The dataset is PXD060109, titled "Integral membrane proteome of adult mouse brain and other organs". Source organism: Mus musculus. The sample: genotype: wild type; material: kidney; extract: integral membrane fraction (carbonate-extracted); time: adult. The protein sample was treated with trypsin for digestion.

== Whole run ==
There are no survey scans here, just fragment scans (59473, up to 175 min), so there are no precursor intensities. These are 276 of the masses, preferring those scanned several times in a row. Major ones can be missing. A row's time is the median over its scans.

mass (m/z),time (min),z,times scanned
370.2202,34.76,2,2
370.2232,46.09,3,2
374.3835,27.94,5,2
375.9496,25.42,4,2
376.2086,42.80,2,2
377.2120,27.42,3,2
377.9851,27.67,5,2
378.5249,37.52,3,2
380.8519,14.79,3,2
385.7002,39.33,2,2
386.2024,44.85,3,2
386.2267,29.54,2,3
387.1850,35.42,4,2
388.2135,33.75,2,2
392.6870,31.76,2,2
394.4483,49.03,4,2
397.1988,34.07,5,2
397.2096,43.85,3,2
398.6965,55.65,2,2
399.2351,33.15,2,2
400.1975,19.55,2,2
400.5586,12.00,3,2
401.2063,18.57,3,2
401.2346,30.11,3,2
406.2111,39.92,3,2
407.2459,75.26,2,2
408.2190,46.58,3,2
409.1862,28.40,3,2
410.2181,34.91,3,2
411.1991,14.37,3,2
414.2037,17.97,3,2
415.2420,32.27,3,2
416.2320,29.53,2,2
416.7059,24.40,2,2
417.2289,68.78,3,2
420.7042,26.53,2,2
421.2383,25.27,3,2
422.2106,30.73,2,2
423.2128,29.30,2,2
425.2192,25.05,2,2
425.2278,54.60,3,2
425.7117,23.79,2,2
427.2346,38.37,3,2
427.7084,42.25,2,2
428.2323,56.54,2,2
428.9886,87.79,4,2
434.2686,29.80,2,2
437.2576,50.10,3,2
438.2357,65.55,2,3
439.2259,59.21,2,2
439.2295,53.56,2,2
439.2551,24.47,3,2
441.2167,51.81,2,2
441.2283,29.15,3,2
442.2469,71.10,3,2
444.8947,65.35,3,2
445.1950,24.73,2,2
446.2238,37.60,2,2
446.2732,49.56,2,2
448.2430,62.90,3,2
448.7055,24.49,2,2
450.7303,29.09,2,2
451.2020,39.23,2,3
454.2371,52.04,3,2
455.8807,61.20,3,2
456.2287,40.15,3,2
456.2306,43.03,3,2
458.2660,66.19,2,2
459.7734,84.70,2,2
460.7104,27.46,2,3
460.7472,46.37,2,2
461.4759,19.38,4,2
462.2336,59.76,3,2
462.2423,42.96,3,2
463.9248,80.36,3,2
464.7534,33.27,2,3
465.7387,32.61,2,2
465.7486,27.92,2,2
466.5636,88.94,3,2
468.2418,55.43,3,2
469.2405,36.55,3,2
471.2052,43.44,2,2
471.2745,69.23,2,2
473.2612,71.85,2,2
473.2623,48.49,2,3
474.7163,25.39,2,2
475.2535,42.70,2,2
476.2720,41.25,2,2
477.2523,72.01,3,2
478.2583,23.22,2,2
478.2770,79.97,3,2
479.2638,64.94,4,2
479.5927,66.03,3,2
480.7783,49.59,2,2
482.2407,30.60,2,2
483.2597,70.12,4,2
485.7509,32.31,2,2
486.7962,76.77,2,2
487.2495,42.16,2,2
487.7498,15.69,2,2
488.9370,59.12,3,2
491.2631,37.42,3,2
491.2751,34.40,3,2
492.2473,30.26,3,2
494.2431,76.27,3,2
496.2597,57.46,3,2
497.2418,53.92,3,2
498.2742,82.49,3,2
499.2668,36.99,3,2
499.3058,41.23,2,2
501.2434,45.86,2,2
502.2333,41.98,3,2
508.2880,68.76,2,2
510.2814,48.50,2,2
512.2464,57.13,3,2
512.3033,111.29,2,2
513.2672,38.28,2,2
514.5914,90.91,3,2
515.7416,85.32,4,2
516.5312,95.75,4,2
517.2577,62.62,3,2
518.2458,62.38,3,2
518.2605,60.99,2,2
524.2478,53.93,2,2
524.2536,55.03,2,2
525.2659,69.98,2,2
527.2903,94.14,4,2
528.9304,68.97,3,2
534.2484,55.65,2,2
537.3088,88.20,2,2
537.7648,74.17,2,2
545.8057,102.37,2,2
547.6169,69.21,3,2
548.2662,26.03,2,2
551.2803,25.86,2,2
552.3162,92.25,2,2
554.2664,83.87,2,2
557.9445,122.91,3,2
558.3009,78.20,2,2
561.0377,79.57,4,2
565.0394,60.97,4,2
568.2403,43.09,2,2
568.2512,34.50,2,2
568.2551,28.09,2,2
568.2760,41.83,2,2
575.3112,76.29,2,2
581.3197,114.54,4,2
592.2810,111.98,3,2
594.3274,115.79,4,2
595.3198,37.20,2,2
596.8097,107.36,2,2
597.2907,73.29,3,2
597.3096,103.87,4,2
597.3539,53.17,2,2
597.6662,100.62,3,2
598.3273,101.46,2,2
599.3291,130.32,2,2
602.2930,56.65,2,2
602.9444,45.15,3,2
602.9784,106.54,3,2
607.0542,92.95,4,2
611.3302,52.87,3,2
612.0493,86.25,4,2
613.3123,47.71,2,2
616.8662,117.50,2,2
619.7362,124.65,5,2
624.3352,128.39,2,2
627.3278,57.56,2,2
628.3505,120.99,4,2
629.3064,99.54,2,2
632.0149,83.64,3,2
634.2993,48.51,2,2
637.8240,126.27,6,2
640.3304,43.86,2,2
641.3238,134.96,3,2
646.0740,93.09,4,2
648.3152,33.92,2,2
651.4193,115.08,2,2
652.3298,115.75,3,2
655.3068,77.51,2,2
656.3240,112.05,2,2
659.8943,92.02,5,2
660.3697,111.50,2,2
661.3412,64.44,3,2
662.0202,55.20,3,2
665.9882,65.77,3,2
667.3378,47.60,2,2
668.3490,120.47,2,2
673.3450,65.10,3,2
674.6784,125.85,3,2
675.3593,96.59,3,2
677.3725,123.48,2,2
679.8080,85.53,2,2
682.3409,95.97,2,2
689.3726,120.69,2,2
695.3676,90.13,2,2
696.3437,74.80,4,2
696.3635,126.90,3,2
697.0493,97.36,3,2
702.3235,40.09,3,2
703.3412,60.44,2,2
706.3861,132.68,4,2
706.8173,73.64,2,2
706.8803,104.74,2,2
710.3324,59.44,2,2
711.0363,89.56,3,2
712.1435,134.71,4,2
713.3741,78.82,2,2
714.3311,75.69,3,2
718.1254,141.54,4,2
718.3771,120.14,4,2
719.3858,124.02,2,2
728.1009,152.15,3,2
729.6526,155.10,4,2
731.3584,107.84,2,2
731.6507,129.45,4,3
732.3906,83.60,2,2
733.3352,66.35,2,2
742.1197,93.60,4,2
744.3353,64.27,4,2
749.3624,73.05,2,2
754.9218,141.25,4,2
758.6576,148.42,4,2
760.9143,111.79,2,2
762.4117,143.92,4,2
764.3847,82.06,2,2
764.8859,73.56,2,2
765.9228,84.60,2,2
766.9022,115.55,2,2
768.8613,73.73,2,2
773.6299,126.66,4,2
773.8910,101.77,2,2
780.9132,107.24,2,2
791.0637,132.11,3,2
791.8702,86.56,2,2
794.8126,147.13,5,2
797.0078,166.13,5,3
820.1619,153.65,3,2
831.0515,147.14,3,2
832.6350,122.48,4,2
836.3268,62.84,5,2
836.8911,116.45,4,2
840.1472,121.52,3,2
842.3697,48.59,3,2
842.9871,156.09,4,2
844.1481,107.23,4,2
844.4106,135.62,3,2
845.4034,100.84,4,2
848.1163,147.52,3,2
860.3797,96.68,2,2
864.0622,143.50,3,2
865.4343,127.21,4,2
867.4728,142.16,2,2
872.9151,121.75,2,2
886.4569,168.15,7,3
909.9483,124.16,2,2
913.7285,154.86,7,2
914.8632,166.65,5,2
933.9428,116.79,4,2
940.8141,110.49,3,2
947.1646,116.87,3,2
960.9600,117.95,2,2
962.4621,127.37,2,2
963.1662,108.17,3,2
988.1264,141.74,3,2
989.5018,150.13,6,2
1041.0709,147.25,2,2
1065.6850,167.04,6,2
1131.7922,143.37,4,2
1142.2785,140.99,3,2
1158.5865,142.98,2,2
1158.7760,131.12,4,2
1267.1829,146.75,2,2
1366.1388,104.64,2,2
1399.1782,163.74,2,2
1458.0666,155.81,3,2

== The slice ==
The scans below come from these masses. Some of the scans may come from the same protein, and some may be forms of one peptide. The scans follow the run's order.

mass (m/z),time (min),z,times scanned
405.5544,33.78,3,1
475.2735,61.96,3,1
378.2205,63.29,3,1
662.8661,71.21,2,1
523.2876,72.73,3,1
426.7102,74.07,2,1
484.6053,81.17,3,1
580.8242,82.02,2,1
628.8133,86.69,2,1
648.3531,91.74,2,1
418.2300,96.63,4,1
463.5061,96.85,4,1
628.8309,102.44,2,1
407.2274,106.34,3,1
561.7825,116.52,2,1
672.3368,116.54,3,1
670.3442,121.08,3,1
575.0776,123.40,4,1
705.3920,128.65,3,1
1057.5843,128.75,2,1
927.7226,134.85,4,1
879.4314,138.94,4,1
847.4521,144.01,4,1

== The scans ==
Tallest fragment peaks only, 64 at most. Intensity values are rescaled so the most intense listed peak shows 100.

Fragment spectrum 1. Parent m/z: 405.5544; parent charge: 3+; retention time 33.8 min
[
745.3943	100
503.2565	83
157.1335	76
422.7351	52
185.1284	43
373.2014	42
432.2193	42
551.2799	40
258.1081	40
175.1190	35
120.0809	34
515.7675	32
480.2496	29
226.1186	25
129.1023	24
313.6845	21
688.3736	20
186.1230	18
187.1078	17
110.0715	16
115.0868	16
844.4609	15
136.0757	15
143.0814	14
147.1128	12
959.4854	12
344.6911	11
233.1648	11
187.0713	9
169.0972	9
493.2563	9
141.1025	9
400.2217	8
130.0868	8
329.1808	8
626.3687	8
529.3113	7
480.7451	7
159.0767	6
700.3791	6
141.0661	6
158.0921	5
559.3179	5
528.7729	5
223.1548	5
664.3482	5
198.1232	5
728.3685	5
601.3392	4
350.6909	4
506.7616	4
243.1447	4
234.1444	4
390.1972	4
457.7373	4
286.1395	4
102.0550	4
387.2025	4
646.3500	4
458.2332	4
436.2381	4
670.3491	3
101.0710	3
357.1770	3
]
Hits:
1. LAADVGK(+57.02)AGAER (0.90)
Assigned peaks: 102.06 is imm E | 115.09 is AA-CO internal | 143.08 is AA internal | 157.13 is a2 | 158.09 is y1-NH3 | 159.08 is AD-CO internal | 175.12 is y1 | 185.13 is b2 | 187.07 is AD internal | 243.14 is GK(+57.02) internal | 258.11 is AAD internal | 286.14 is ADV internal | 344.69 is y6++ | 357.18 is AADV internal | 373.20 is y7++ | 422.74 is y8++ | 432.22 is y4 | 480.25 is y9++ | 503.26 is y5 | 506.76 is y10-H2O++ | 515.77 is y10++ | 551.28 is y11++ | 688.37 is y6 | 728.37 is y7-NH3 | 745.39 is y7 | 844.46 is y8 | 959.49 is y9

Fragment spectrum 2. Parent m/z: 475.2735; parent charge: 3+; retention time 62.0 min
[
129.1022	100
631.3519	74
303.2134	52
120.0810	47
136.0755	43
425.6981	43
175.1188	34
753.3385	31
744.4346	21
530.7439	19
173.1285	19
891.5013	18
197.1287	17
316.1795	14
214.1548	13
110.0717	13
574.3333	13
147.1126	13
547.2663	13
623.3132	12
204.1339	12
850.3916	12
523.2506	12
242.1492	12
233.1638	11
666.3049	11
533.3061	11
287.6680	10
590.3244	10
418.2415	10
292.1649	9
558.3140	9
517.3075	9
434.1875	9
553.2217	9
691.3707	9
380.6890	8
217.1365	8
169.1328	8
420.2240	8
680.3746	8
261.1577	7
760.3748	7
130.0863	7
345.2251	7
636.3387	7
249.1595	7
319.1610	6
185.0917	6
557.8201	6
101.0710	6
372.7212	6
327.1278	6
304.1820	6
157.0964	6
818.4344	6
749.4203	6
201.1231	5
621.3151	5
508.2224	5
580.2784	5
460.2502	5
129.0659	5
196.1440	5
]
Hits:
1. YKQIFLGGVDKR (0.99)
Assigned peaks: 101.07 is imm Q | 120.08 is imm F | 129.10 is GV-CO internal | 136.08 is imm Y | 157.10 is GV internal | 175.12 is y1 | 214.15 is QI-CO internal | 233.16 is IF-CO internal | 242.15 is QI internal | 261.16 is IF internal | 287.67 is y5++ | 292.16 is b2 | 303.21 is y2 | 316.18 is y6++ | 372.72 is y7++ | 418.24 is y3 | 420.22 is b3 | 517.31 is y4 | 533.31 is b4 | 557.82 is y10-H2O++ | 558.31 is y10-NH3++ | 574.33 is y5 | 631.35 is y6 | 680.37 is b5 | 744.43 is y7 | 891.50 is y8

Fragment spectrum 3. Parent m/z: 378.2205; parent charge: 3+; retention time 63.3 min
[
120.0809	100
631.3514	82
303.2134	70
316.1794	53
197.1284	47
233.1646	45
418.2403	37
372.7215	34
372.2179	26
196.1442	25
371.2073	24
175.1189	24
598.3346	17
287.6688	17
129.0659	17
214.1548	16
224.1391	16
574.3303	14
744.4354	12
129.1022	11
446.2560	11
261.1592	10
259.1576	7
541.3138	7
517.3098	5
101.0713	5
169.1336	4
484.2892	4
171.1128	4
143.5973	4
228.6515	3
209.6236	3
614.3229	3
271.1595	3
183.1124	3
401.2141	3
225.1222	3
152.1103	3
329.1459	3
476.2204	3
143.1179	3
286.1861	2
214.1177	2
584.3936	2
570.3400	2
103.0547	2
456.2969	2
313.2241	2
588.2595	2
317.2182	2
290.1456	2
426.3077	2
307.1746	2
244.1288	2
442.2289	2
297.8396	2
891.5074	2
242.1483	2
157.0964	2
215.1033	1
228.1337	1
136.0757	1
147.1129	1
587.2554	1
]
Compared with scan 2, this peptide measures about 291.16 Da lighter. The peaks in common include scan 2's y4, y5, y5++, y6, y6++, y7, y7++ and y8. Moved by the same mass: scan 2's b4 to 242.15 (b2 here).
Hits:
1. QIFLGGVDKR (0.99)
Assigned peaks: 101.07 is a1 | 120.08 is imm F | 129.10 is GV-CO internal | 143.12 is LG-CO internal | 143.60 is y2-NH3++ | 152.11 is y2++ | 157.10 is GV internal | 171.11 is LG internal | 175.12 is y1 | 209.62 is y3++ | 214.12 is GGV internal | 214.15 is a2 | 215.10 is VD internal | 224.14 is b2-H2O | 225.12 is b2-NH3 | 228.13 is LGG internal | 233.16 is IF-CO internal | 242.15 is b2 | 244.13 is DK internal | 259.16 is y4++ | 261.16 is IF internal | 286.19 is y2-NH3 | 287.67 is y5++ | 297.84 is y8+++ | 303.21 is y2 | 307.17 is y6-H2O++ | 316.18 is y6++ | 329.15 is GGVD internal | 371.21 is b3-H2O | 372.22 is precursor-H2O+++ | 372.72 is y7++ | 401.21 is y3-NH3 | 418.24 is y3 | 446.26 is y8++ | 484.29 is b4-H2O | 517.31 is y4 | 541.31 is b5-H2O | 574.33 is y5 | 598.33 is b6-H2O | 614.32 is y6-NH3 | 631.35 is y6 | 744.44 is y7 | 891.51 is y8

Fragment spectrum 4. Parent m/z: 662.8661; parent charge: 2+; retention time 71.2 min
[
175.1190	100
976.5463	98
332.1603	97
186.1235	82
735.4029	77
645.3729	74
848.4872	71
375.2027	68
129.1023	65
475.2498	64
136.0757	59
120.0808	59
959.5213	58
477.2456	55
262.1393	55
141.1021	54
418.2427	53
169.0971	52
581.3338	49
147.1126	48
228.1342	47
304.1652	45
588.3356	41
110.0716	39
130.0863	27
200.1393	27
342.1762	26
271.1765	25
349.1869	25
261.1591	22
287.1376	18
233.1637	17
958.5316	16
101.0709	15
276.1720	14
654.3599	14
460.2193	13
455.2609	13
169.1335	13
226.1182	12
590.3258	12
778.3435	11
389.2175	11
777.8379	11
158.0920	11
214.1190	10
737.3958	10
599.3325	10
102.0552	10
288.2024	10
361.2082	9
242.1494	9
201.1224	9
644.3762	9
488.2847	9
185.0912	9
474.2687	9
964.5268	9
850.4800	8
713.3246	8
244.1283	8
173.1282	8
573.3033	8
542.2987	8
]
Hits:
1. YK(+57.02)QIFLGGVDK (0.80)
2. (+57.02)-YKQIFLGGVDK (0.10)
Assigned peaks (first sequence): 101.07 is imm Q | 120.08 is imm F | 129.10 is y1-H2O | 130.09 is y1-NH3 | 136.08 is imm Y | 147.11 is y1 | 214.12 is GGV internal | 228.13 is LGG internal | 233.16 is IF-CO internal | 242.15 is QI internal | 244.13 is y2-H2O | 261.16 is IF internal | 262.14 is y2 | 332.16 is b2-NH3 | 349.19 is b2 | 361.21 is y3 | 375.20 is FLGG internal | 389.22 is QIF internal | 460.22 is b3-NH3 | 475.25 is y5 | 477.25 is b3 | 573.30 is b4-NH3 | 581.33 is y10++ | 588.34 is y6 | 590.33 is b4 | 735.40 is y7 | 737.40 is b5 | 848.49 is y8 | 850.48 is b6 | 958.53 is y9-H2O | 959.52 is y9-NH3 | 964.53 is b8 | 976.55 is y9

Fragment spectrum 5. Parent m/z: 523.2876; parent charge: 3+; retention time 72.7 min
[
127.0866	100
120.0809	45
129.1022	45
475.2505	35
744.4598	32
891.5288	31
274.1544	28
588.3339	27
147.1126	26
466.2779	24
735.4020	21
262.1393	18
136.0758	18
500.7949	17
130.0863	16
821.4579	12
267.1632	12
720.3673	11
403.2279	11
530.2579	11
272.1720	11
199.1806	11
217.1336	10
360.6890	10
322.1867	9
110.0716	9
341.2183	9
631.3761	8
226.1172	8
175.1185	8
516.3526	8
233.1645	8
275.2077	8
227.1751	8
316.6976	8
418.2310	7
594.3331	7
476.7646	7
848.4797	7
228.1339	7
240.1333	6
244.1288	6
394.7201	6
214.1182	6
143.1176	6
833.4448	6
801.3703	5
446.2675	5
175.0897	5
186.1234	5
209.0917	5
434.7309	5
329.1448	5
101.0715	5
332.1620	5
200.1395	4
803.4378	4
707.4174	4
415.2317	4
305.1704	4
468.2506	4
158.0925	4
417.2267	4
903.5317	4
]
Hits:
1. DKYK(+57.02)QIFLGGVDK (0.50)
2. DK(+57.02)YKQIFLGGVDK (0.15)
3. (+57.02)-DKYKQIFLGGVDK (0.05)
Assigned peaks (first sequence): 101.07 is imm Q | 120.08 is imm F | 129.10 is y1-H2O | 130.09 is y1-NH3 | 136.08 is imm Y | 147.11 is y1 | 214.12 is GGV internal | 226.12 is b2-H2O | 228.13 is LGG internal | 244.13 is b2 | 262.14 is y2 | 329.14 is GGVD internal | 360.69 is b5++ | 417.23 is b6++ | 418.23 is y4 | 475.25 is y5 | 588.33 is y6 | 720.37 is b5 | 735.40 is y7 | 833.44 is b6 | 848.48 is y8

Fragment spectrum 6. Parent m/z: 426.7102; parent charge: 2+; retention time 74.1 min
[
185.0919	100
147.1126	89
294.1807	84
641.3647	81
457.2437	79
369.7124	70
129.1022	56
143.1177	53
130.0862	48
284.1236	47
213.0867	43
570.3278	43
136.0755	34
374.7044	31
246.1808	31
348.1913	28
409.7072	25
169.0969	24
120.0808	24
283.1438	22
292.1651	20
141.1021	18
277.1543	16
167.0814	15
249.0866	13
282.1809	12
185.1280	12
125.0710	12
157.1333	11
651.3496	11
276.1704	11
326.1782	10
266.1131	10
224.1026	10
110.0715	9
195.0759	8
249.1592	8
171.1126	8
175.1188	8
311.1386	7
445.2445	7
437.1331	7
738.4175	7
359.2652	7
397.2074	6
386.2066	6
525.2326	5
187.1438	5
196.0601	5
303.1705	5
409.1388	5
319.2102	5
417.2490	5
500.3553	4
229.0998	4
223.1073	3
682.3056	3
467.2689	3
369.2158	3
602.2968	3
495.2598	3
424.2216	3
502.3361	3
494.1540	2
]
Hits:
1. GLGDC(+47.98)LVK (0.80)
Assigned peaks: 129.10 is y1-H2O | 130.09 is y1-NH3 | 143.12 is a2 | 147.11 is y1 | 171.11 is b2 | 246.18 is y2 | 359.27 is y3 | 494.15 is b5 | 682.31 is y6

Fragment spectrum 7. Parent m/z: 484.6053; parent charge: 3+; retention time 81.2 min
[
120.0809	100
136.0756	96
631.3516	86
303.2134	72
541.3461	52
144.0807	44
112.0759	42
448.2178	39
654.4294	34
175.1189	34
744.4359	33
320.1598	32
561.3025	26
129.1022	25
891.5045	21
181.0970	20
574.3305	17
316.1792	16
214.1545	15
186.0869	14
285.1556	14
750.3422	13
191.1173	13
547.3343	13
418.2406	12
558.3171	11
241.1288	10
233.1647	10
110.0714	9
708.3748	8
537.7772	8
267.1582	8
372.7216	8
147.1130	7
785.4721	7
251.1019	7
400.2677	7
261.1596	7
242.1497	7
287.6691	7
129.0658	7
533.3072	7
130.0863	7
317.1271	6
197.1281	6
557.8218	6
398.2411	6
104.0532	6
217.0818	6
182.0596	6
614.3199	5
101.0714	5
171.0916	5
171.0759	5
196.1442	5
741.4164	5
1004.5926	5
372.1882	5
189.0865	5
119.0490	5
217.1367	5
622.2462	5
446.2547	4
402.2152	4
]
Against scan 2, the neutral mass is about 28.00 Da heavier. The peaks in common include scan 2's y3, y5, y5++, y6, y6++, y7, y7++ and y8. Shifted by that mass: that scan's b2 to 320.16, b3 to 448.22, b4 to 561.30, b5 to 708.37.
Hits:
1. (+27.99)-YKQIFLGGVDKR (0.85)
Assigned peaks: 101.07 is imm Q | 120.08 is imm F | 136.08 is imm Y | 175.12 is y1 | 214.15 is QI-CO internal | 233.16 is IF-CO internal | 242.15 is QI internal | 261.16 is IF internal | 287.67 is y5++ | 303.21 is y2 | 316.18 is y6++ | 320.16 is b2 | 372.72 is y7++ | 418.24 is y3 | 446.25 is y8++ | 448.22 is b3 | 533.31 is a4 | 557.82 is y10-H2O++ | 558.32 is y10-NH3++ | 561.30 is b4 | 574.33 is y5 | 614.32 is y6-NH3 | 631.35 is y6 | 708.37 is b5 | 744.44 is y7 | 891.50 is y8 | 1004.59 is y9

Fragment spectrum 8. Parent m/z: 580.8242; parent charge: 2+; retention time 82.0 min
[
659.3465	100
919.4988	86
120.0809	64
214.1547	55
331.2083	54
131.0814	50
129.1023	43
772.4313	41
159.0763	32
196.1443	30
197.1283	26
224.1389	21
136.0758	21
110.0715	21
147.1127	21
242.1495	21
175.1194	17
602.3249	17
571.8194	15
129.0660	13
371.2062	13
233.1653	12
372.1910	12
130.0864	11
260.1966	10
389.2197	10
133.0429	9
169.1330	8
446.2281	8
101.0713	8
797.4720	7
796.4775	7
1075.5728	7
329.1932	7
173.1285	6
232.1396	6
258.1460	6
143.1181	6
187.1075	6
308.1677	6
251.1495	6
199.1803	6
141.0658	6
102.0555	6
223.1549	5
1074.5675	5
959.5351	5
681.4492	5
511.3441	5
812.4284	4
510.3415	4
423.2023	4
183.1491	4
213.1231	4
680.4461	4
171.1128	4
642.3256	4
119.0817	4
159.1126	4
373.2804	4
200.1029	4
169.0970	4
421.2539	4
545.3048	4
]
Against scan 3, this peptide measures about 27.99 Da heavier. Shared peaks include that scan's b2 and y1. Shifted by that mass: that scan's y2 to 331.21, y4 to 545.30, y5 to 602.32, y6 to 659.35, y7 to 772.43.
Hits:
1. QIFLGGVDK(+27.99)R (0.90)
Assigned peaks: 101.07 is a1 | 120.08 is imm F | 143.12 is LG-CO internal | 171.11 is LG internal | 175.12 is y1 | 214.15 is a2 | 224.14 is b2-H2O | 242.15 is b2 | 331.21 is y2 | 371.21 is b3-H2O | 372.19 is b3-NH3 | 389.22 is b3 | 545.30 is y4 | 571.82 is precursor-H2O++ | 602.32 is y5 | 642.33 is y6-NH3 | 659.35 is y6 | 772.43 is y7 | 812.43 is b8-H2O | 919.50 is y8

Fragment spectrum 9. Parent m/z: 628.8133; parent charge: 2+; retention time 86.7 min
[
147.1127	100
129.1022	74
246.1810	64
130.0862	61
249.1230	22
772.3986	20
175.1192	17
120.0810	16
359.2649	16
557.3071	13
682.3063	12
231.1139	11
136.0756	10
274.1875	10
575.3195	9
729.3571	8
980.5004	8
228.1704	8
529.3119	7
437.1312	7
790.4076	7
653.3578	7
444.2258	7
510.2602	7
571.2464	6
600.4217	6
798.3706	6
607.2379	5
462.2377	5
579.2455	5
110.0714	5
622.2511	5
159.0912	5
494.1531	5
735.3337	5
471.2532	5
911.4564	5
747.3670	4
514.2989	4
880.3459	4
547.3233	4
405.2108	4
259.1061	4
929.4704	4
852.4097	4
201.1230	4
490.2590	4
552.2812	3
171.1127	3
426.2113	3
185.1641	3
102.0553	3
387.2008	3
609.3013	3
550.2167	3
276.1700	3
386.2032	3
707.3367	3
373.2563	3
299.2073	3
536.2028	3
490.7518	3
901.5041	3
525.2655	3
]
Hits:
1. EFKGLGDC(+47.98)LVK (0.90)
Assigned peaks: 102.06 is a1 | 120.08 is imm F | 129.10 is y1-H2O | 130.09 is y1-NH3 | 147.11 is y1 | 171.11 is GL internal | 228.17 is y2-H2O | 246.18 is y2 | 249.12 is a2 | 259.11 is b2-H2O | 276.17 is FK internal | 299.21 is KGL internal | 359.26 is y3 | 387.20 is b3-H2O | 405.21 is b3 | 437.13 is LGDC(+47.98) internal | 444.23 is b4-H2O | 462.24 is b4 | 490.75 is y9++ | 510.26 is y4 | 547.32 is a5 | 557.31 is b5-H2O | 575.32 is b5 | 682.31 is y6 | 729.36 is b7-H2O | 747.37 is b7 | 852.41 is y8 | 880.35 is b8-H2O | 980.50 is y9

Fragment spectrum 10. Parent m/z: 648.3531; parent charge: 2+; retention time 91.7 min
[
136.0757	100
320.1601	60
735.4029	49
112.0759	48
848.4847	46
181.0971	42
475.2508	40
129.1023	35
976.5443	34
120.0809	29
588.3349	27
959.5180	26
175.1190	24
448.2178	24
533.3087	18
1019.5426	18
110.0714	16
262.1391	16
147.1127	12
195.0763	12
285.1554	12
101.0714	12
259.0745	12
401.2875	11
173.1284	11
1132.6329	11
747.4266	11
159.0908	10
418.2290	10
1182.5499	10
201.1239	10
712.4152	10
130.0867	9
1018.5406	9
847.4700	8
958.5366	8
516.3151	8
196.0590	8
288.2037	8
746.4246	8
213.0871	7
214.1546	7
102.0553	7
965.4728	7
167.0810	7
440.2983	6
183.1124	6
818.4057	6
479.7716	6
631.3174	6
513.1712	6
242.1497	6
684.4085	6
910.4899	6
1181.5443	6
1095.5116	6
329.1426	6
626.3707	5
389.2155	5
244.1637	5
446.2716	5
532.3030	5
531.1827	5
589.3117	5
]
Compared with scan 7, this peptide measures about 156.10 Da lighter. The peaks in common include that scan's b2 and b3. Shifted by that mass: scan 7's y2 to 147.11 (y1 here), y3 to 262.14 (y2 here), y5 to 418.23 (y4 here), y6 to 475.25 (y5 here), y7 to 588.33 (y6 here).
Hits:
1. YK(+27.99)QIFLGGVDK (0.85)
Assigned peaks: 101.07 is imm Q | 120.08 is imm F | 129.10 is y1-H2O | 130.09 is y1-NH3 | 136.08 is imm Y | 147.11 is y1 | 214.15 is QI-CO internal | 242.15 is QI internal | 262.14 is y2 | 285.16 is K(+27.99)Q internal | 320.16 is b2 | 329.14 is GGVD internal | 389.22 is QIF internal | 418.23 is y4 | 448.22 is b3 | 475.25 is y5 | 479.77 is y9-H2O++ | 588.33 is y6 | 735.40 is y7 | 848.48 is y8 | 958.54 is y9-H2O | 959.52 is y9-NH3 | 976.54 is y9 | 1132.63 is y10

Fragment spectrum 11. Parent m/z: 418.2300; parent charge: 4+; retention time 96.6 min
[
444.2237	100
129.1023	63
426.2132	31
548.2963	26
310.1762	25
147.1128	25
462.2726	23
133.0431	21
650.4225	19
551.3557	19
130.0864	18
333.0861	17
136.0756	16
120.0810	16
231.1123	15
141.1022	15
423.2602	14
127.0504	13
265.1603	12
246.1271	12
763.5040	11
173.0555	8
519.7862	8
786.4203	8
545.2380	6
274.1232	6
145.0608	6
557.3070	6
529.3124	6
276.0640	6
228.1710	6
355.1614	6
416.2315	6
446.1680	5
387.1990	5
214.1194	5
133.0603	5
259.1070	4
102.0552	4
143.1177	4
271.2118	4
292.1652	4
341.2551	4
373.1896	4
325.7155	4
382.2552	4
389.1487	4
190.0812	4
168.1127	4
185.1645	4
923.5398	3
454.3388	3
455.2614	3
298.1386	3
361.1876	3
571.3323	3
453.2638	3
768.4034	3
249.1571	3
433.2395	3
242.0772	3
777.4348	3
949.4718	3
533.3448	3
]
Hits:
1. EFKGLGDC(+57.02)LVKIYK (0.99)
Assigned peaks: 102.06 is a1 | 120.08 is imm F | 129.10 is y1-H2O | 130.09 is y1-NH3 | 133.04 is imm C(cam) | 136.08 is imm Y | 145.06 is GD-CO internal | 147.11 is y1 | 173.06 is GD internal | 228.17 is VK internal | 246.13 is C(+57.02)L-CO internal | 259.11 is b2-H2O | 274.12 is C(+57.02)L internal | 276.06 is DC(+57.02) internal | 292.17 is y2-H2O | 310.18 is y2 | 325.72 is y5++ | 333.09 is GDC(+57.02) internal | 341.26 is LVK internal | 373.19 is C(+57.02)LV internal | 382.26 is y6++ | 387.20 is b3-H2O | 389.15 is DC(+57.02)L internal | 423.26 is y3 | 444.22 is b4-H2O | 446.17 is LGDC(+57.02) internal | 454.34 is LVKI internal | 462.27 is y7++ | 519.79 is y8++ | 533.34 is y4-H2O | 548.30 is y9++ | 551.36 is y4 | 557.31 is b5-H2O | 650.42 is y5 | 763.50 is y6 | 923.54 is y7

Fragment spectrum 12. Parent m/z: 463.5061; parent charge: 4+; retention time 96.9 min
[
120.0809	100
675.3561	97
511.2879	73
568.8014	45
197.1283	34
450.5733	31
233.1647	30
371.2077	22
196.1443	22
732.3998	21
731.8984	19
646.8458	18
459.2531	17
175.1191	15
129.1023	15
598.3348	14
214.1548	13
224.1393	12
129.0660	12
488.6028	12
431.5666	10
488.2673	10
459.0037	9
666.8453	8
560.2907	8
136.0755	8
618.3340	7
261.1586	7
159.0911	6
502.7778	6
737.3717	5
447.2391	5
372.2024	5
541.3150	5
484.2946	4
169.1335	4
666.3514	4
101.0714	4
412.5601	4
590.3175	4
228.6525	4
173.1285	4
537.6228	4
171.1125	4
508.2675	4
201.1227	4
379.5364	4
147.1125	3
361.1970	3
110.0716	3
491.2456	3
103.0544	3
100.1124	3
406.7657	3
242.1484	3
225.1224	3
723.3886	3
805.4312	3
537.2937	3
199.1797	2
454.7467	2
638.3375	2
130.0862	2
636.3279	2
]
Compared with scan 3, this peptide measures about 718.36 Da heavier. The peaks in common include that scan's b2 and y1. Shifted by that mass, divided by the ion's charge: scan 3's y2++ to 511.29 (y7++ here), y3++ to 568.80 (y8++ here), y4++ to 618.33 (y9++ here), y5++ to 646.85 (y10++ here), y6++ to 675.36 (y11++ here).
Hits:
1. QIFLGGVDKRTQFWR (0.99)
Assigned peaks: 101.07 is a1 | 120.08 is imm F | 159.09 is imm W | 171.11 is LG internal | 175.12 is y1 | 214.15 is a2 | 224.14 is b2-H2O | 225.12 is b2-NH3 | 233.16 is IF-CO internal | 242.15 is b2 | 261.16 is IF internal | 361.20 is y2 | 371.21 is b3-H2O | 379.54 is y8+++ | 412.56 is y9+++ | 431.57 is y10+++ | 447.24 is y6++ | 450.57 is y11+++ | 459.00 is precursor-H2O++++ | 459.25 is precursor-NH3++++ | 484.29 is b4-H2O | 488.27 is y12+++ | 488.60 is y12+++ isotope | 491.25 is y3-NH3 | 502.78 is y7-NH3++ | 508.27 is y3 | 511.29 is y7++ | 537.29 is y13+++ | 541.32 is b5-H2O | 560.29 is y8-NH3++ | 568.80 is y8++ | 598.33 is b6-H2O | 618.33 is y9++ | 636.33 is y4 | 638.34 is y10-NH3++ | 646.85 is y10++ | 666.35 is y11-H2O++ | 666.85 is y11-NH3++ | 675.36 is y11++ | 723.39 is y12-NH3++ | 731.90 is y12++ | 732.40 is y12++ isotope | 737.37 is y5 | 805.43 is y13++

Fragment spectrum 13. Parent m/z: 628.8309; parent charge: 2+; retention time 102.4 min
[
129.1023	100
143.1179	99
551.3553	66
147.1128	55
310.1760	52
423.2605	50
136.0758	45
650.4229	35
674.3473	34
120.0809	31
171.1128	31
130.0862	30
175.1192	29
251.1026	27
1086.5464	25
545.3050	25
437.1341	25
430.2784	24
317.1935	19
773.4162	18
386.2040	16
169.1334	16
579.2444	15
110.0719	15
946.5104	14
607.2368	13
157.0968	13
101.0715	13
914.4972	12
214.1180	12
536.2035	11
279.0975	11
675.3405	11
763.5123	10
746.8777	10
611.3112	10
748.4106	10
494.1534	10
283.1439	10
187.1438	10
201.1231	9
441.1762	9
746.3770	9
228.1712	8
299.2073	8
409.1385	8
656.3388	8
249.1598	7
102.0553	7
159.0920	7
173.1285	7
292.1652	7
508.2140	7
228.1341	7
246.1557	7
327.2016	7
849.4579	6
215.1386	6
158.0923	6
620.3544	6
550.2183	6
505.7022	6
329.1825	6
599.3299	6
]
Compared with scan 11, the neutral mass is about 413.24 Da lighter. The peaks in common include that scan's y1, y2, y3, y4, y5 and y6.
Hits:
1. GLGDC(+47.98)LVKIYK (0.90)
Assigned peaks: 129.10 is y1-H2O | 130.09 is y1-NH3 | 136.08 is imm Y | 143.12 is a2 | 147.11 is y1 | 171.11 is b2 | 228.13 is b3 | 228.17 is VK internal | 292.17 is y2-H2O | 310.18 is y2 | 423.26 is y3 | 437.13 is LGDC(+47.98) internal | 494.15 is b5 | 551.36 is y4 | 579.24 is a6 | 607.24 is b6 | 650.42 is y5 | 763.51 is y6 | 914.50 is y7 | 1086.55 is y9

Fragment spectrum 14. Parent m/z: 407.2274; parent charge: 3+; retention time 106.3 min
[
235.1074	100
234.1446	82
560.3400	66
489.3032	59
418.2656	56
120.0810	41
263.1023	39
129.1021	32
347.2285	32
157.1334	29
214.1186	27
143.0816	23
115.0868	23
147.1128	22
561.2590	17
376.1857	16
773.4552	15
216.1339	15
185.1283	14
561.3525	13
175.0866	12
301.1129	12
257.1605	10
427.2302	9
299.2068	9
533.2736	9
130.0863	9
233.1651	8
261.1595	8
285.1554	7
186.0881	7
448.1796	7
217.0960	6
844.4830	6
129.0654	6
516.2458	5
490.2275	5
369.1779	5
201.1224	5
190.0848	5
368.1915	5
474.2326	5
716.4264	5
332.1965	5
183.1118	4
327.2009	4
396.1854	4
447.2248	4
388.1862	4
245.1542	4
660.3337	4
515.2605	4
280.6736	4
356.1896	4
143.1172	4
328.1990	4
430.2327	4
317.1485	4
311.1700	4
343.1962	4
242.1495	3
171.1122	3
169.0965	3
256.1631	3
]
Hits:
1. DFLAGGVAAAISK (0.99)
Assigned peaks: 115.09 is AA-CO internal | 120.08 is imm F | 129.07 is AG internal | 129.10 is y1-H2O | 130.09 is y1-NH3 | 143.08 is AA internal | 143.12 is VA-CO internal | 147.11 is y1 | 157.13 is LA-CO internal | 171.11 is VA internal | 185.13 is LA internal | 186.09 is AGG internal | 201.12 is y4-NH3++ | 214.12 is GGV internal | 216.13 is y2-H2O | 233.17 is FL-CO internal | 234.14 is y2 | 235.11 is a2 | 242.15 is LAG internal | 245.15 is y5++ | 256.16 is AAI internal | 261.16 is FL internal | 263.10 is b2 | 280.67 is y6++ | 285.16 is AGGV internal | 327.20 is AAAI internal | 332.20 is FLA internal | 343.20 is AAIS internal | 347.23 is y3 | 376.19 is b3 | 418.27 is y4 | 447.22 is b4 | 489.30 is y5 | 560.34 is y6 | 660.33 is b7 | 716.43 is y8 | 773.46 is y9 | 844.48 is y10

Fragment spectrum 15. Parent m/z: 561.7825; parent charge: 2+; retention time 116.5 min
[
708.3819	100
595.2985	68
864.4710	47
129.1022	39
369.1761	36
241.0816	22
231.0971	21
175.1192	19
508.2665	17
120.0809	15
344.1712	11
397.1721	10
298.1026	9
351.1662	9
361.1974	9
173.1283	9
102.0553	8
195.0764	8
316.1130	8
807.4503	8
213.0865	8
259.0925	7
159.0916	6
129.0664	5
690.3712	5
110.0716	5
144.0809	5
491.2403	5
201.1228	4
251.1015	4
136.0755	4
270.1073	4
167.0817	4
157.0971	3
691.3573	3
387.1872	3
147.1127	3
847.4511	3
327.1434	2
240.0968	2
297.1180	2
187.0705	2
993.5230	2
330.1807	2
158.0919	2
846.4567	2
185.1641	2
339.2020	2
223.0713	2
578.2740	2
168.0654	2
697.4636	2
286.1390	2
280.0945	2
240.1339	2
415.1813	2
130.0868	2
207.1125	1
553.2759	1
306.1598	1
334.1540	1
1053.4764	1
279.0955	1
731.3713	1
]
Hits:
1. EQ(+0.98)GVLSFWR (0.99)
Assigned peaks: 102.06 is a1 | 120.08 is imm F | 129.10 is GV-CO internal | 157.10 is GV internal | 158.09 is y1-NH3 | 159.09 is imm W | 173.13 is LS-CO internal | 175.12 is y1 | 187.07 is Q(+0.98)G internal | 201.12 is LS internal | 231.10 is a2 | 241.08 is b2-H2O | 259.09 is b2 | 286.14 is Q(+0.98)GV internal | 298.10 is b3-H2O | 306.16 is FW-CO internal | 316.11 is b3 | 334.15 is FW internal | 344.17 is y2-NH3 | 361.20 is y2 | 387.19 is a4 | 397.17 is b4-H2O | 415.18 is b4 | 491.24 is y3-NH3 | 508.27 is y3 | 578.27 is y4-NH3 | 595.30 is y4 | 690.37 is y5-H2O | 691.36 is y5-NH3 | 708.38 is y5 | 807.45 is y6 | 846.46 is y7-H2O | 847.45 is y7-NH3 | 864.47 is y7 | 993.52 is y8

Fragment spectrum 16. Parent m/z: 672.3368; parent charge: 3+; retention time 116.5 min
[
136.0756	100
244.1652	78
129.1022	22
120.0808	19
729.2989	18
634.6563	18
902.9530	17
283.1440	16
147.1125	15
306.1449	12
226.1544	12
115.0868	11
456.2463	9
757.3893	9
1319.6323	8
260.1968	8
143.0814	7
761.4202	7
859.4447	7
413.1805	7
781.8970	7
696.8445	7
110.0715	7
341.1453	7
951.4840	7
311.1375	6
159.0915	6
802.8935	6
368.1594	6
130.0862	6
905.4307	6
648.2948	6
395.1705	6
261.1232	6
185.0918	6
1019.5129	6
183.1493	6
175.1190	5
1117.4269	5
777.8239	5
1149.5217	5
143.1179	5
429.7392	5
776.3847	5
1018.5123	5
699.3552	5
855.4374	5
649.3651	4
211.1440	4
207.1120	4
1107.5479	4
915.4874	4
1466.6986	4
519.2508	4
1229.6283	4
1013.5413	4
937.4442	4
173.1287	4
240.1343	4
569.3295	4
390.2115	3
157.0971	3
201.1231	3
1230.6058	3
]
Hits:
1. AAYFGIYDTAK(+57.02)GMLPDPK (0.65)
Assigned peaks: 115.09 is a2 | 120.08 is imm F | 129.10 is y1-H2O | 130.09 is y1-NH3 | 136.08 is imm Y | 143.08 is b2 | 147.11 is y1 | 183.15 is LP-CO internal | 211.14 is LP internal | 226.15 is y2-H2O | 244.17 is y2 | 283.14 is YF-CO internal | 306.14 is b3 | 311.14 is YF internal | 368.16 is YFG internal | 456.25 is y4 | 569.33 is y5 | 696.84 is y12++ | 757.39 is y7 | 781.90 is y14++ | 855.44 is y15++ | 1013.54 is y9 | 1229.63 is y11

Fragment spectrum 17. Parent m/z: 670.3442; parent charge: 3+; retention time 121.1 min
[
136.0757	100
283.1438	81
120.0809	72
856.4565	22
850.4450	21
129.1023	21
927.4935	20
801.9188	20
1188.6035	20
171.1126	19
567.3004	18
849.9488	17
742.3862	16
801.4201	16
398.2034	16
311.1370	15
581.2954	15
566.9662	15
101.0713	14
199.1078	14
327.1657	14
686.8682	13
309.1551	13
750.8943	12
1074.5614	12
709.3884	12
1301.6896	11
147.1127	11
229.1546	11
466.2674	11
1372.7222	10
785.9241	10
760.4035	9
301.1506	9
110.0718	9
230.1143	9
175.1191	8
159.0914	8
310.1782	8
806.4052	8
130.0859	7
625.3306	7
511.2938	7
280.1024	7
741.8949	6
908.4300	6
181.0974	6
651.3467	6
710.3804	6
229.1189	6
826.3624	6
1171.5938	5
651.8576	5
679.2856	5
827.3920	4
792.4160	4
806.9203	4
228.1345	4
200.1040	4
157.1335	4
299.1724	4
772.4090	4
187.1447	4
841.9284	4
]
Hits:
1. YFPTQALNFAFKDK(+27.99)YK (0.90)
Assigned peaks: 101.07 is imm Q | 120.08 is imm F | 129.10 is y1-H2O | 130.09 is y1-NH3 | 136.08 is imm Y | 147.11 is y1 | 171.11 is PT-CO internal | 181.10 is PT-H2O internal | 199.11 is PT internal | 200.10 is QA internal | 228.13 is LN internal | 230.11 is TQ internal | 283.14 is a2 | 299.17 is ALN internal | 301.15 is TQA internal | 309.16 is PTQ-H2O internal | 310.18 is y2 | 311.14 is b2 | 327.17 is PTQ internal | 398.20 is PTQA internal | 466.27 is y3 | 566.97 is y14+++ | 567.30 is y14+++ isotope | 581.30 is y4 | 625.33 is PTQALN internal | 651.35 is y10++ | 686.87 is y11++ | 709.39 is y5 | 741.89 is y12-H2O++ | 742.39 is y12-NH3++ | 750.89 is y12++ | 792.42 is y13-H2O++ | 801.42 is y13++ | 801.92 is y13++ isotope | 849.95 is y14++ | 850.45 is y14++ isotope | 856.46 is y6 | 927.49 is y7 | 1074.56 is y8 | 1171.59 is y9-NH3 | 1188.60 is y9 | 1301.69 is y10 | 1372.72 is y11

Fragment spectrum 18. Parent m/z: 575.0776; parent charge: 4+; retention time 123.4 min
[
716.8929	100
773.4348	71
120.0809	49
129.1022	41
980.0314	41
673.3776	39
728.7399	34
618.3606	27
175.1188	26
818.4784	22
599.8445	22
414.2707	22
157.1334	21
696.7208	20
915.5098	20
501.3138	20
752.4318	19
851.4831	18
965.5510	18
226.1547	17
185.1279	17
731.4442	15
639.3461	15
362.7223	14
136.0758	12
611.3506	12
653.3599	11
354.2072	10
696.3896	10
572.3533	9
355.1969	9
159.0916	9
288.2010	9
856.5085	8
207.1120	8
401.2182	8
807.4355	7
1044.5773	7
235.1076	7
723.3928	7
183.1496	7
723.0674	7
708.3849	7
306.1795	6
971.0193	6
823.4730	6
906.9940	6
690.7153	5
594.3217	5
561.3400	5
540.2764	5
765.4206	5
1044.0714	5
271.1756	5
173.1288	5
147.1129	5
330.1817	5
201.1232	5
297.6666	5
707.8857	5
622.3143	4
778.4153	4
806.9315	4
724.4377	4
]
Hits:
1. IPKEQGVLSFWRGNLANVIR (0.99)
Assigned peaks: 120.08 is imm F | 157.13 is LA-CO internal | 159.09 is imm W | 173.13 is LS-CO internal | 175.12 is y1 | 183.15 is a2 | 185.13 is LA internal | 201.12 is LS internal | 207.11 is SF-CO internal | 226.15 is PK internal | 235.11 is SF internal | 271.18 is y2-NH3 | 288.20 is y2 | 355.20 is PKE internal | 501.31 is y4 | 540.28 is PKEQG internal | 572.35 is y5 | 599.84 is y10++ | 639.35 is PKEQGV internal | 653.36 is b6 | 673.38 is y11++ | 696.39 is y18+++ | 696.72 is y18+++ isotope | 707.89 is y12-H2O++ | 708.38 is y12-H2O++ isotope | 716.89 is y12++ | 724.44 is a7 | 728.74 is y19+++ | 752.43 is b7 | 773.43 is y13++ | 806.93 is b14++ | 807.44 is b14++ isotope | 851.48 is y15++ | 856.51 is y8 | 906.99 is y16-NH3++ | 915.51 is y16++ | 971.02 is y17-H2O++ | 980.03 is y17++ | 1044.07 is y18++ | 1044.58 is y18++ isotope

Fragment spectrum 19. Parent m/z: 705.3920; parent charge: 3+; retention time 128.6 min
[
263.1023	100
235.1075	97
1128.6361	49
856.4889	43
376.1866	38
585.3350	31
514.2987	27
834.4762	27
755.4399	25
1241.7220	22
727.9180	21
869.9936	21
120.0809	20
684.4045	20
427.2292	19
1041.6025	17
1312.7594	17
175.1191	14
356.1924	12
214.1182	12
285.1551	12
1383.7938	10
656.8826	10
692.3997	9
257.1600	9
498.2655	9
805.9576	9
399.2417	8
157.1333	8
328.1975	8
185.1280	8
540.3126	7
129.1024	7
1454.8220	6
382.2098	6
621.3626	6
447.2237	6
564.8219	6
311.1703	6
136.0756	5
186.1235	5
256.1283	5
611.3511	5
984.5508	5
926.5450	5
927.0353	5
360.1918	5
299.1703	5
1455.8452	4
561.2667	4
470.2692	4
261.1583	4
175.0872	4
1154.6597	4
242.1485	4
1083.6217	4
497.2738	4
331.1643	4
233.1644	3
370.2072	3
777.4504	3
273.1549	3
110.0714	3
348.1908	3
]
Relative to scan 14, the neutral mass is about 894.49 Da heavier. Shared peaks include scan 14's b2, b3 and b4. Shifted by that mass: that scan's y1 to 1041.60 (y9 here), y2 to 1128.64 (y10 here), y3 to 1241.72 (y11 here), y4 to 1312.76 (y12 here), y5 to 1383.79 (y13 here).
Hits:
1. DFLAGGVAAAISK(+57.02)TAVAPIER (0.90)
Assigned peaks: 120.08 is imm F | 157.13 is LA-CO internal | 175.12 is y1 | 185.13 is LA internal | 214.12 is GGV internal | 233.16 is FL-CO internal | 235.11 is a2 | 242.15 is LAG internal | 261.16 is FL internal | 263.10 is b2 | 273.15 is SK(+57.02) internal | 285.16 is AGGV internal | 299.17 is LAGG internal | 348.19 is a3 | 376.19 is b3 | 447.22 is b4 | 497.27 is y4-NH3 | 514.30 is y4 | 561.27 is b6 | 564.82 is y10++ | 585.34 is y5 | 621.36 is y11++ | 656.88 is y12++ | 684.40 is y6 | 692.40 is y13++ | 727.92 is y14++ | 755.44 is y7 | 777.45 is y15++ | 805.96 is y16++ | 834.48 is y17++ | 856.49 is y8 | 869.99 is y18++ | 1041.60 is y9 | 1128.64 is y10 | 1241.72 is y11 | 1312.76 is y12 | 1383.79 is y13 | 1454.82 is y14

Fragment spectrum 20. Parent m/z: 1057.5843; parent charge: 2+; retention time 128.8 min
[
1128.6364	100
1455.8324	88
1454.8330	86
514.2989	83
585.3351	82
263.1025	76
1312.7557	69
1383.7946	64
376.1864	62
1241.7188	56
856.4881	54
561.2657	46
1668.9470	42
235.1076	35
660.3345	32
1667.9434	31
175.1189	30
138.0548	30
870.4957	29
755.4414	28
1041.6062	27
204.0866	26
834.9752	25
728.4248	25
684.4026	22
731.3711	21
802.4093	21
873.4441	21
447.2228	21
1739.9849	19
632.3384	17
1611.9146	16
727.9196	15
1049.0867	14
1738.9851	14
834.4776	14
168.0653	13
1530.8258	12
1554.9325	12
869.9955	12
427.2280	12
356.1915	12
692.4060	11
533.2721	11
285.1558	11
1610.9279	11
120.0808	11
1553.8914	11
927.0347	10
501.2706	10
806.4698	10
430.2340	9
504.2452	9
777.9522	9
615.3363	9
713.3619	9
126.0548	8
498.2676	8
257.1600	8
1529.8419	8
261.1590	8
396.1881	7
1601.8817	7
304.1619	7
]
The same neutral mass as scan 19, at another charge and at about the same time. Recurring here: scan 19's y11, y12, y13, y13++, y14, y14++, y17++ and y18++.
Hits:
1. DFLAGGVAAAISK(+57.02)TAVAPIER (0.90)
Assigned peaks: 120.08 is imm F | 175.12 is y1 | 235.11 is a2 | 261.16 is FL internal | 263.10 is b2 | 285.16 is AGGV internal | 304.16 is y2 | 376.19 is b3 | 447.22 is b4 | 504.25 is b5 | 514.30 is y4 | 533.27 is a6 | 561.27 is b6 | 585.34 is y5 | 632.34 is a7 | 660.33 is b7 | 684.40 is y6 | 692.41 is y13++ | 713.36 is b8-H2O | 727.92 is y14++ | 728.42 is y14++ isotope | 731.37 is b8 | 755.44 is y7 | 802.41 is b9 | 834.48 is y17++ | 834.98 is y17++ isotope | 856.49 is y8 | 870.00 is y18++ | 873.44 is b10 | 1041.61 is y9 | 1128.64 is y10 | 1241.72 is y11 | 1312.76 is y12 | 1383.79 is y13 | 1454.83 is y14 | 1455.83 is y14 isotope | 1529.84 is b16 | 1553.89 is y15 | 1610.93 is y16 | 1667.94 is y17 | 1668.95 is y17 isotope | 1738.99 is y18 | 1739.98 is y18 isotope

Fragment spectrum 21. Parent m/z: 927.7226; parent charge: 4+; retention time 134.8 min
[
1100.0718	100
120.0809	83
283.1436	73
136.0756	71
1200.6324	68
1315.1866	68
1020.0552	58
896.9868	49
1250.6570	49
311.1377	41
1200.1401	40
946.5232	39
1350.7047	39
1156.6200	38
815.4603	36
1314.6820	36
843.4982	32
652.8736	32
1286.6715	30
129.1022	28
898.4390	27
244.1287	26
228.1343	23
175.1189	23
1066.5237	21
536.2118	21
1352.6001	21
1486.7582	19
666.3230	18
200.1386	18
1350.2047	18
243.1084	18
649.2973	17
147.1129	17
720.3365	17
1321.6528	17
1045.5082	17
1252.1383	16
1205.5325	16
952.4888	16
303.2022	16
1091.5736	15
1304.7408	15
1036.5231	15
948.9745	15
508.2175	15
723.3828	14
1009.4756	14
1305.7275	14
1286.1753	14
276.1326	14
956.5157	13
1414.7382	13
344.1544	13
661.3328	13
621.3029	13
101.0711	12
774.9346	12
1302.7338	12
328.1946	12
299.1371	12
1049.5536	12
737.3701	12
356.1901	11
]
Hits:
1. YFAGNLASGGAAGATSLC(+57.02)FVYPLDFARTRLAADVGK (0.90)
Assigned peaks: 120.08 is imm F | 129.10 is y1-H2O | 136.08 is imm Y | 147.11 is y1 | 200.14 is NL-CO internal | 228.13 is NL internal | 243.11 is AGN internal | 276.13 is FAG internal | 283.14 is a2 | 303.20 is y3 | 311.14 is b2 | 328.19 is y7-H2O++ | 356.19 is AGNL internal | 536.21 is b5-NH3 | 649.30 is b6-NH3 | 652.87 is y12++ | 666.32 is b6 | 720.34 is b7-NH3 | 737.37 is b7 | 815.46 is y15++ | 896.99 is y16++ | 946.52 is y17++ | 1009.48 is b11 | 1020.06 is y18++ | 1091.57 is y19-NH3++ | 1100.07 is y19++ | 1156.62 is y20++ | 1200.14 is y21++ | 1200.63 is y21++ isotope | 1250.66 is y22++ | 1286.18 is y23++ | 1286.67 is y23++ isotope | 1304.74 is y12 | 1314.68 is y24++ | 1315.19 is y24++ isotope | 1350.20 is y25++ | 1350.70 is y25++ isotope

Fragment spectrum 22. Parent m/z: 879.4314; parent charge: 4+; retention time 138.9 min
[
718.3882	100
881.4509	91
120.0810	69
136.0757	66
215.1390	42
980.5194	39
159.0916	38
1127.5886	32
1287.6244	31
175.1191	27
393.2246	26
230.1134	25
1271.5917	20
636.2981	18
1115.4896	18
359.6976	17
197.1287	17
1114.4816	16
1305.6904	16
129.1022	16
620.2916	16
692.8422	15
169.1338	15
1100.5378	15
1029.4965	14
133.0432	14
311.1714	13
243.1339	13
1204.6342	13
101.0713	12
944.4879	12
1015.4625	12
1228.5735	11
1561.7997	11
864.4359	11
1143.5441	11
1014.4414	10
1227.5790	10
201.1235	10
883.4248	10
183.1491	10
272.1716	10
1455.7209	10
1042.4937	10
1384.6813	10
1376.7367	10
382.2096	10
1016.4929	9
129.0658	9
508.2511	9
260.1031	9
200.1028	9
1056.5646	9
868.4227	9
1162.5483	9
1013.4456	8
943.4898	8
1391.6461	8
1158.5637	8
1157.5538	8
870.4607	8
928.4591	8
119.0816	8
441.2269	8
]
Hits:
1. TQFWRYFAGNLASGGAAGATSLC(+57.02)FVYPLDFAR (0.99)
Assigned peaks: 101.07 is imm Q | 120.08 is imm F | 129.07 is AG internal | 133.04 is imm C(cam) | 136.08 is imm Y | 159.09 is imm W | 175.12 is y1 | 200.10 is GAA internal | 201.12 is SL internal | 230.11 is b2 | 311.17 is y5++ | 359.70 is y6++ | 393.22 is y3 | 441.23 is y7++ | 508.25 is y4 | 636.30 is b10++ | 692.84 is b11++ | 718.39 is y6 | 881.45 is y7 | 980.52 is y8 | 1029.50 is b7 | 1100.54 is b8 | 1127.59 is y9 | 1157.55 is b9 | 1158.56 is b9 isotope | 1271.59 is b10 | 1287.62 is y10 | 1384.68 is b11 | 1455.72 is b12

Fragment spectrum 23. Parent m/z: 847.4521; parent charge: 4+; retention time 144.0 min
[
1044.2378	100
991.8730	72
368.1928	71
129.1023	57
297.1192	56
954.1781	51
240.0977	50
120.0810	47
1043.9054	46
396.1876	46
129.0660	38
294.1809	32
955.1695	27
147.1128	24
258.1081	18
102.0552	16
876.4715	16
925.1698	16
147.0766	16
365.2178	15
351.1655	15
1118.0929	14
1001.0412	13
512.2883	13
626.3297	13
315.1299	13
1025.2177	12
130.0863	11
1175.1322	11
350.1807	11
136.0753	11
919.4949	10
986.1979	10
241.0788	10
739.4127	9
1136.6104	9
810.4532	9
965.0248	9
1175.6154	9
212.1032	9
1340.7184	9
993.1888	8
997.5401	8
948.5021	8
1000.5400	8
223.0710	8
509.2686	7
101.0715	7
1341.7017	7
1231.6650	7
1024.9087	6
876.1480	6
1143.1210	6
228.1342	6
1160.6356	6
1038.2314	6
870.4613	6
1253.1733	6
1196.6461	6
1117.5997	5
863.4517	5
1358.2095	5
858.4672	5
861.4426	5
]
Hits:
1. EQGVLSFWRGNLANVIRYFPTQALNFAFK (0.99)
Assigned peaks: 101.07 is imm Q | 102.06 is a1 | 120.08 is imm F | 129.10 is y1-H2O | 130.09 is y1-NH3 | 136.08 is imm Y | 147.11 is y1 | 228.13 is NL internal | 240.10 is b2-H2O | 241.08 is b2-NH3 | 258.11 is b2 | 294.18 is y2 | 297.12 is b3-H2O | 315.13 is b3 | 365.22 is y3 | 396.19 is b4-H2O | 509.27 is b5-H2O | 512.29 is y4 | 626.33 is y5 | 739.41 is y6 | 810.45 is y7 | 858.47 is y14++ | 876.15 is y22+++ | 925.17 is y23+++ | 954.18 is y24+++ | 965.02 is y16++ | 991.87 is y25+++ | 1000.54 is y17++ | 1001.04 is y17++ isotope | 1043.91 is y27+++ | 1044.24 is y27+++ isotope | 1136.61 is y10

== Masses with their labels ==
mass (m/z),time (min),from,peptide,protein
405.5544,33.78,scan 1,LAADVGK(+57.02)AGAER,Slc25a5
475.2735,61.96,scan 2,YKQIFLGGVDKR,Slc25a5
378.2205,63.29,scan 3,QIFLGGVDKR,Slc25a5
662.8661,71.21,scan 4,YK(+57.02)QIFLGGVDK (site uncertain),Slc25a5
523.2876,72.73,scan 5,DKYK(+57.02)QIFLGGVDK (only a guess),"Slc25a5, if the peptide is right"
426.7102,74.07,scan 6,GLGDC(+47.98)LVK (uncertain),"Slc25a5, if the peptide is right"
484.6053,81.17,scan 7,(+27.99)-YKQIFLGGVDKR,Slc25a5
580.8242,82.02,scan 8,QIFLGGVDK(+27.99)R,Slc25a5
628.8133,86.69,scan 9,EFKGLGDC(+47.98)LVK,Slc25a5
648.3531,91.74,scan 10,YK(+27.99)QIFLGGVDK,Slc25a5
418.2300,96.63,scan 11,EFKGLGDC(+57.02)LVKIYK,Slc25a5
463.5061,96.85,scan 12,QIFLGGVDKRTQFWR,Slc25a5
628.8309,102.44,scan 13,GLGDC(+47.98)LVKIYK,Slc25a5
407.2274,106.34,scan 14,DFLAGGVAAAISK,Slc25a5
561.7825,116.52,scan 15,EQ(+0.98)GVLSFWR,Slc25a5
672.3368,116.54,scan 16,AAYFGIYDTAK(+57.02)GMLPDPK (uncertain),"Slc25a5, if the peptide is right"
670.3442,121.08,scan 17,YFPTQALNFAFKDK(+27.99)YK,Slc25a5 (or a close relative)
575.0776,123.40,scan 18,IPKEQGVLSFWRGNLANVIR,Slc25a5
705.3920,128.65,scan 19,DFLAGGVAAAISK(+57.02)TAVAPIER,Slc25a5
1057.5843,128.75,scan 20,DFLAGGVAAAISK(+57.02)TAVAPIER,Slc25a5
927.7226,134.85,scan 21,YFAGNLASGGAAGATSLC(+57.02)FVYPLDFARTRLAADVGK,Slc25a5 (or a close relative)
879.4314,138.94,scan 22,TQFWRYFAGNLASGGAAGATSLC(+57.02)FVYPLDFAR,Slc25a5
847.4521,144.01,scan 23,EQGVLSFWRGNLANVIRYFPTQALNFAFK,Slc25a5

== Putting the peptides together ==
- Scans 1, 2, 3, 4, 7, 8, 9, 10, 11, 12, 13, 14, 15, 17, 18, 19, 20, 21, 22 and 23: 16 peptides of ADP/ATP translocase 2 (Slc25a5, P51881). These scans cover residues 11-31 and 61-166 of its 298 residues. 2 of the peptides could also come from a close relative. Scans 5, 6 and 16 may belong here too.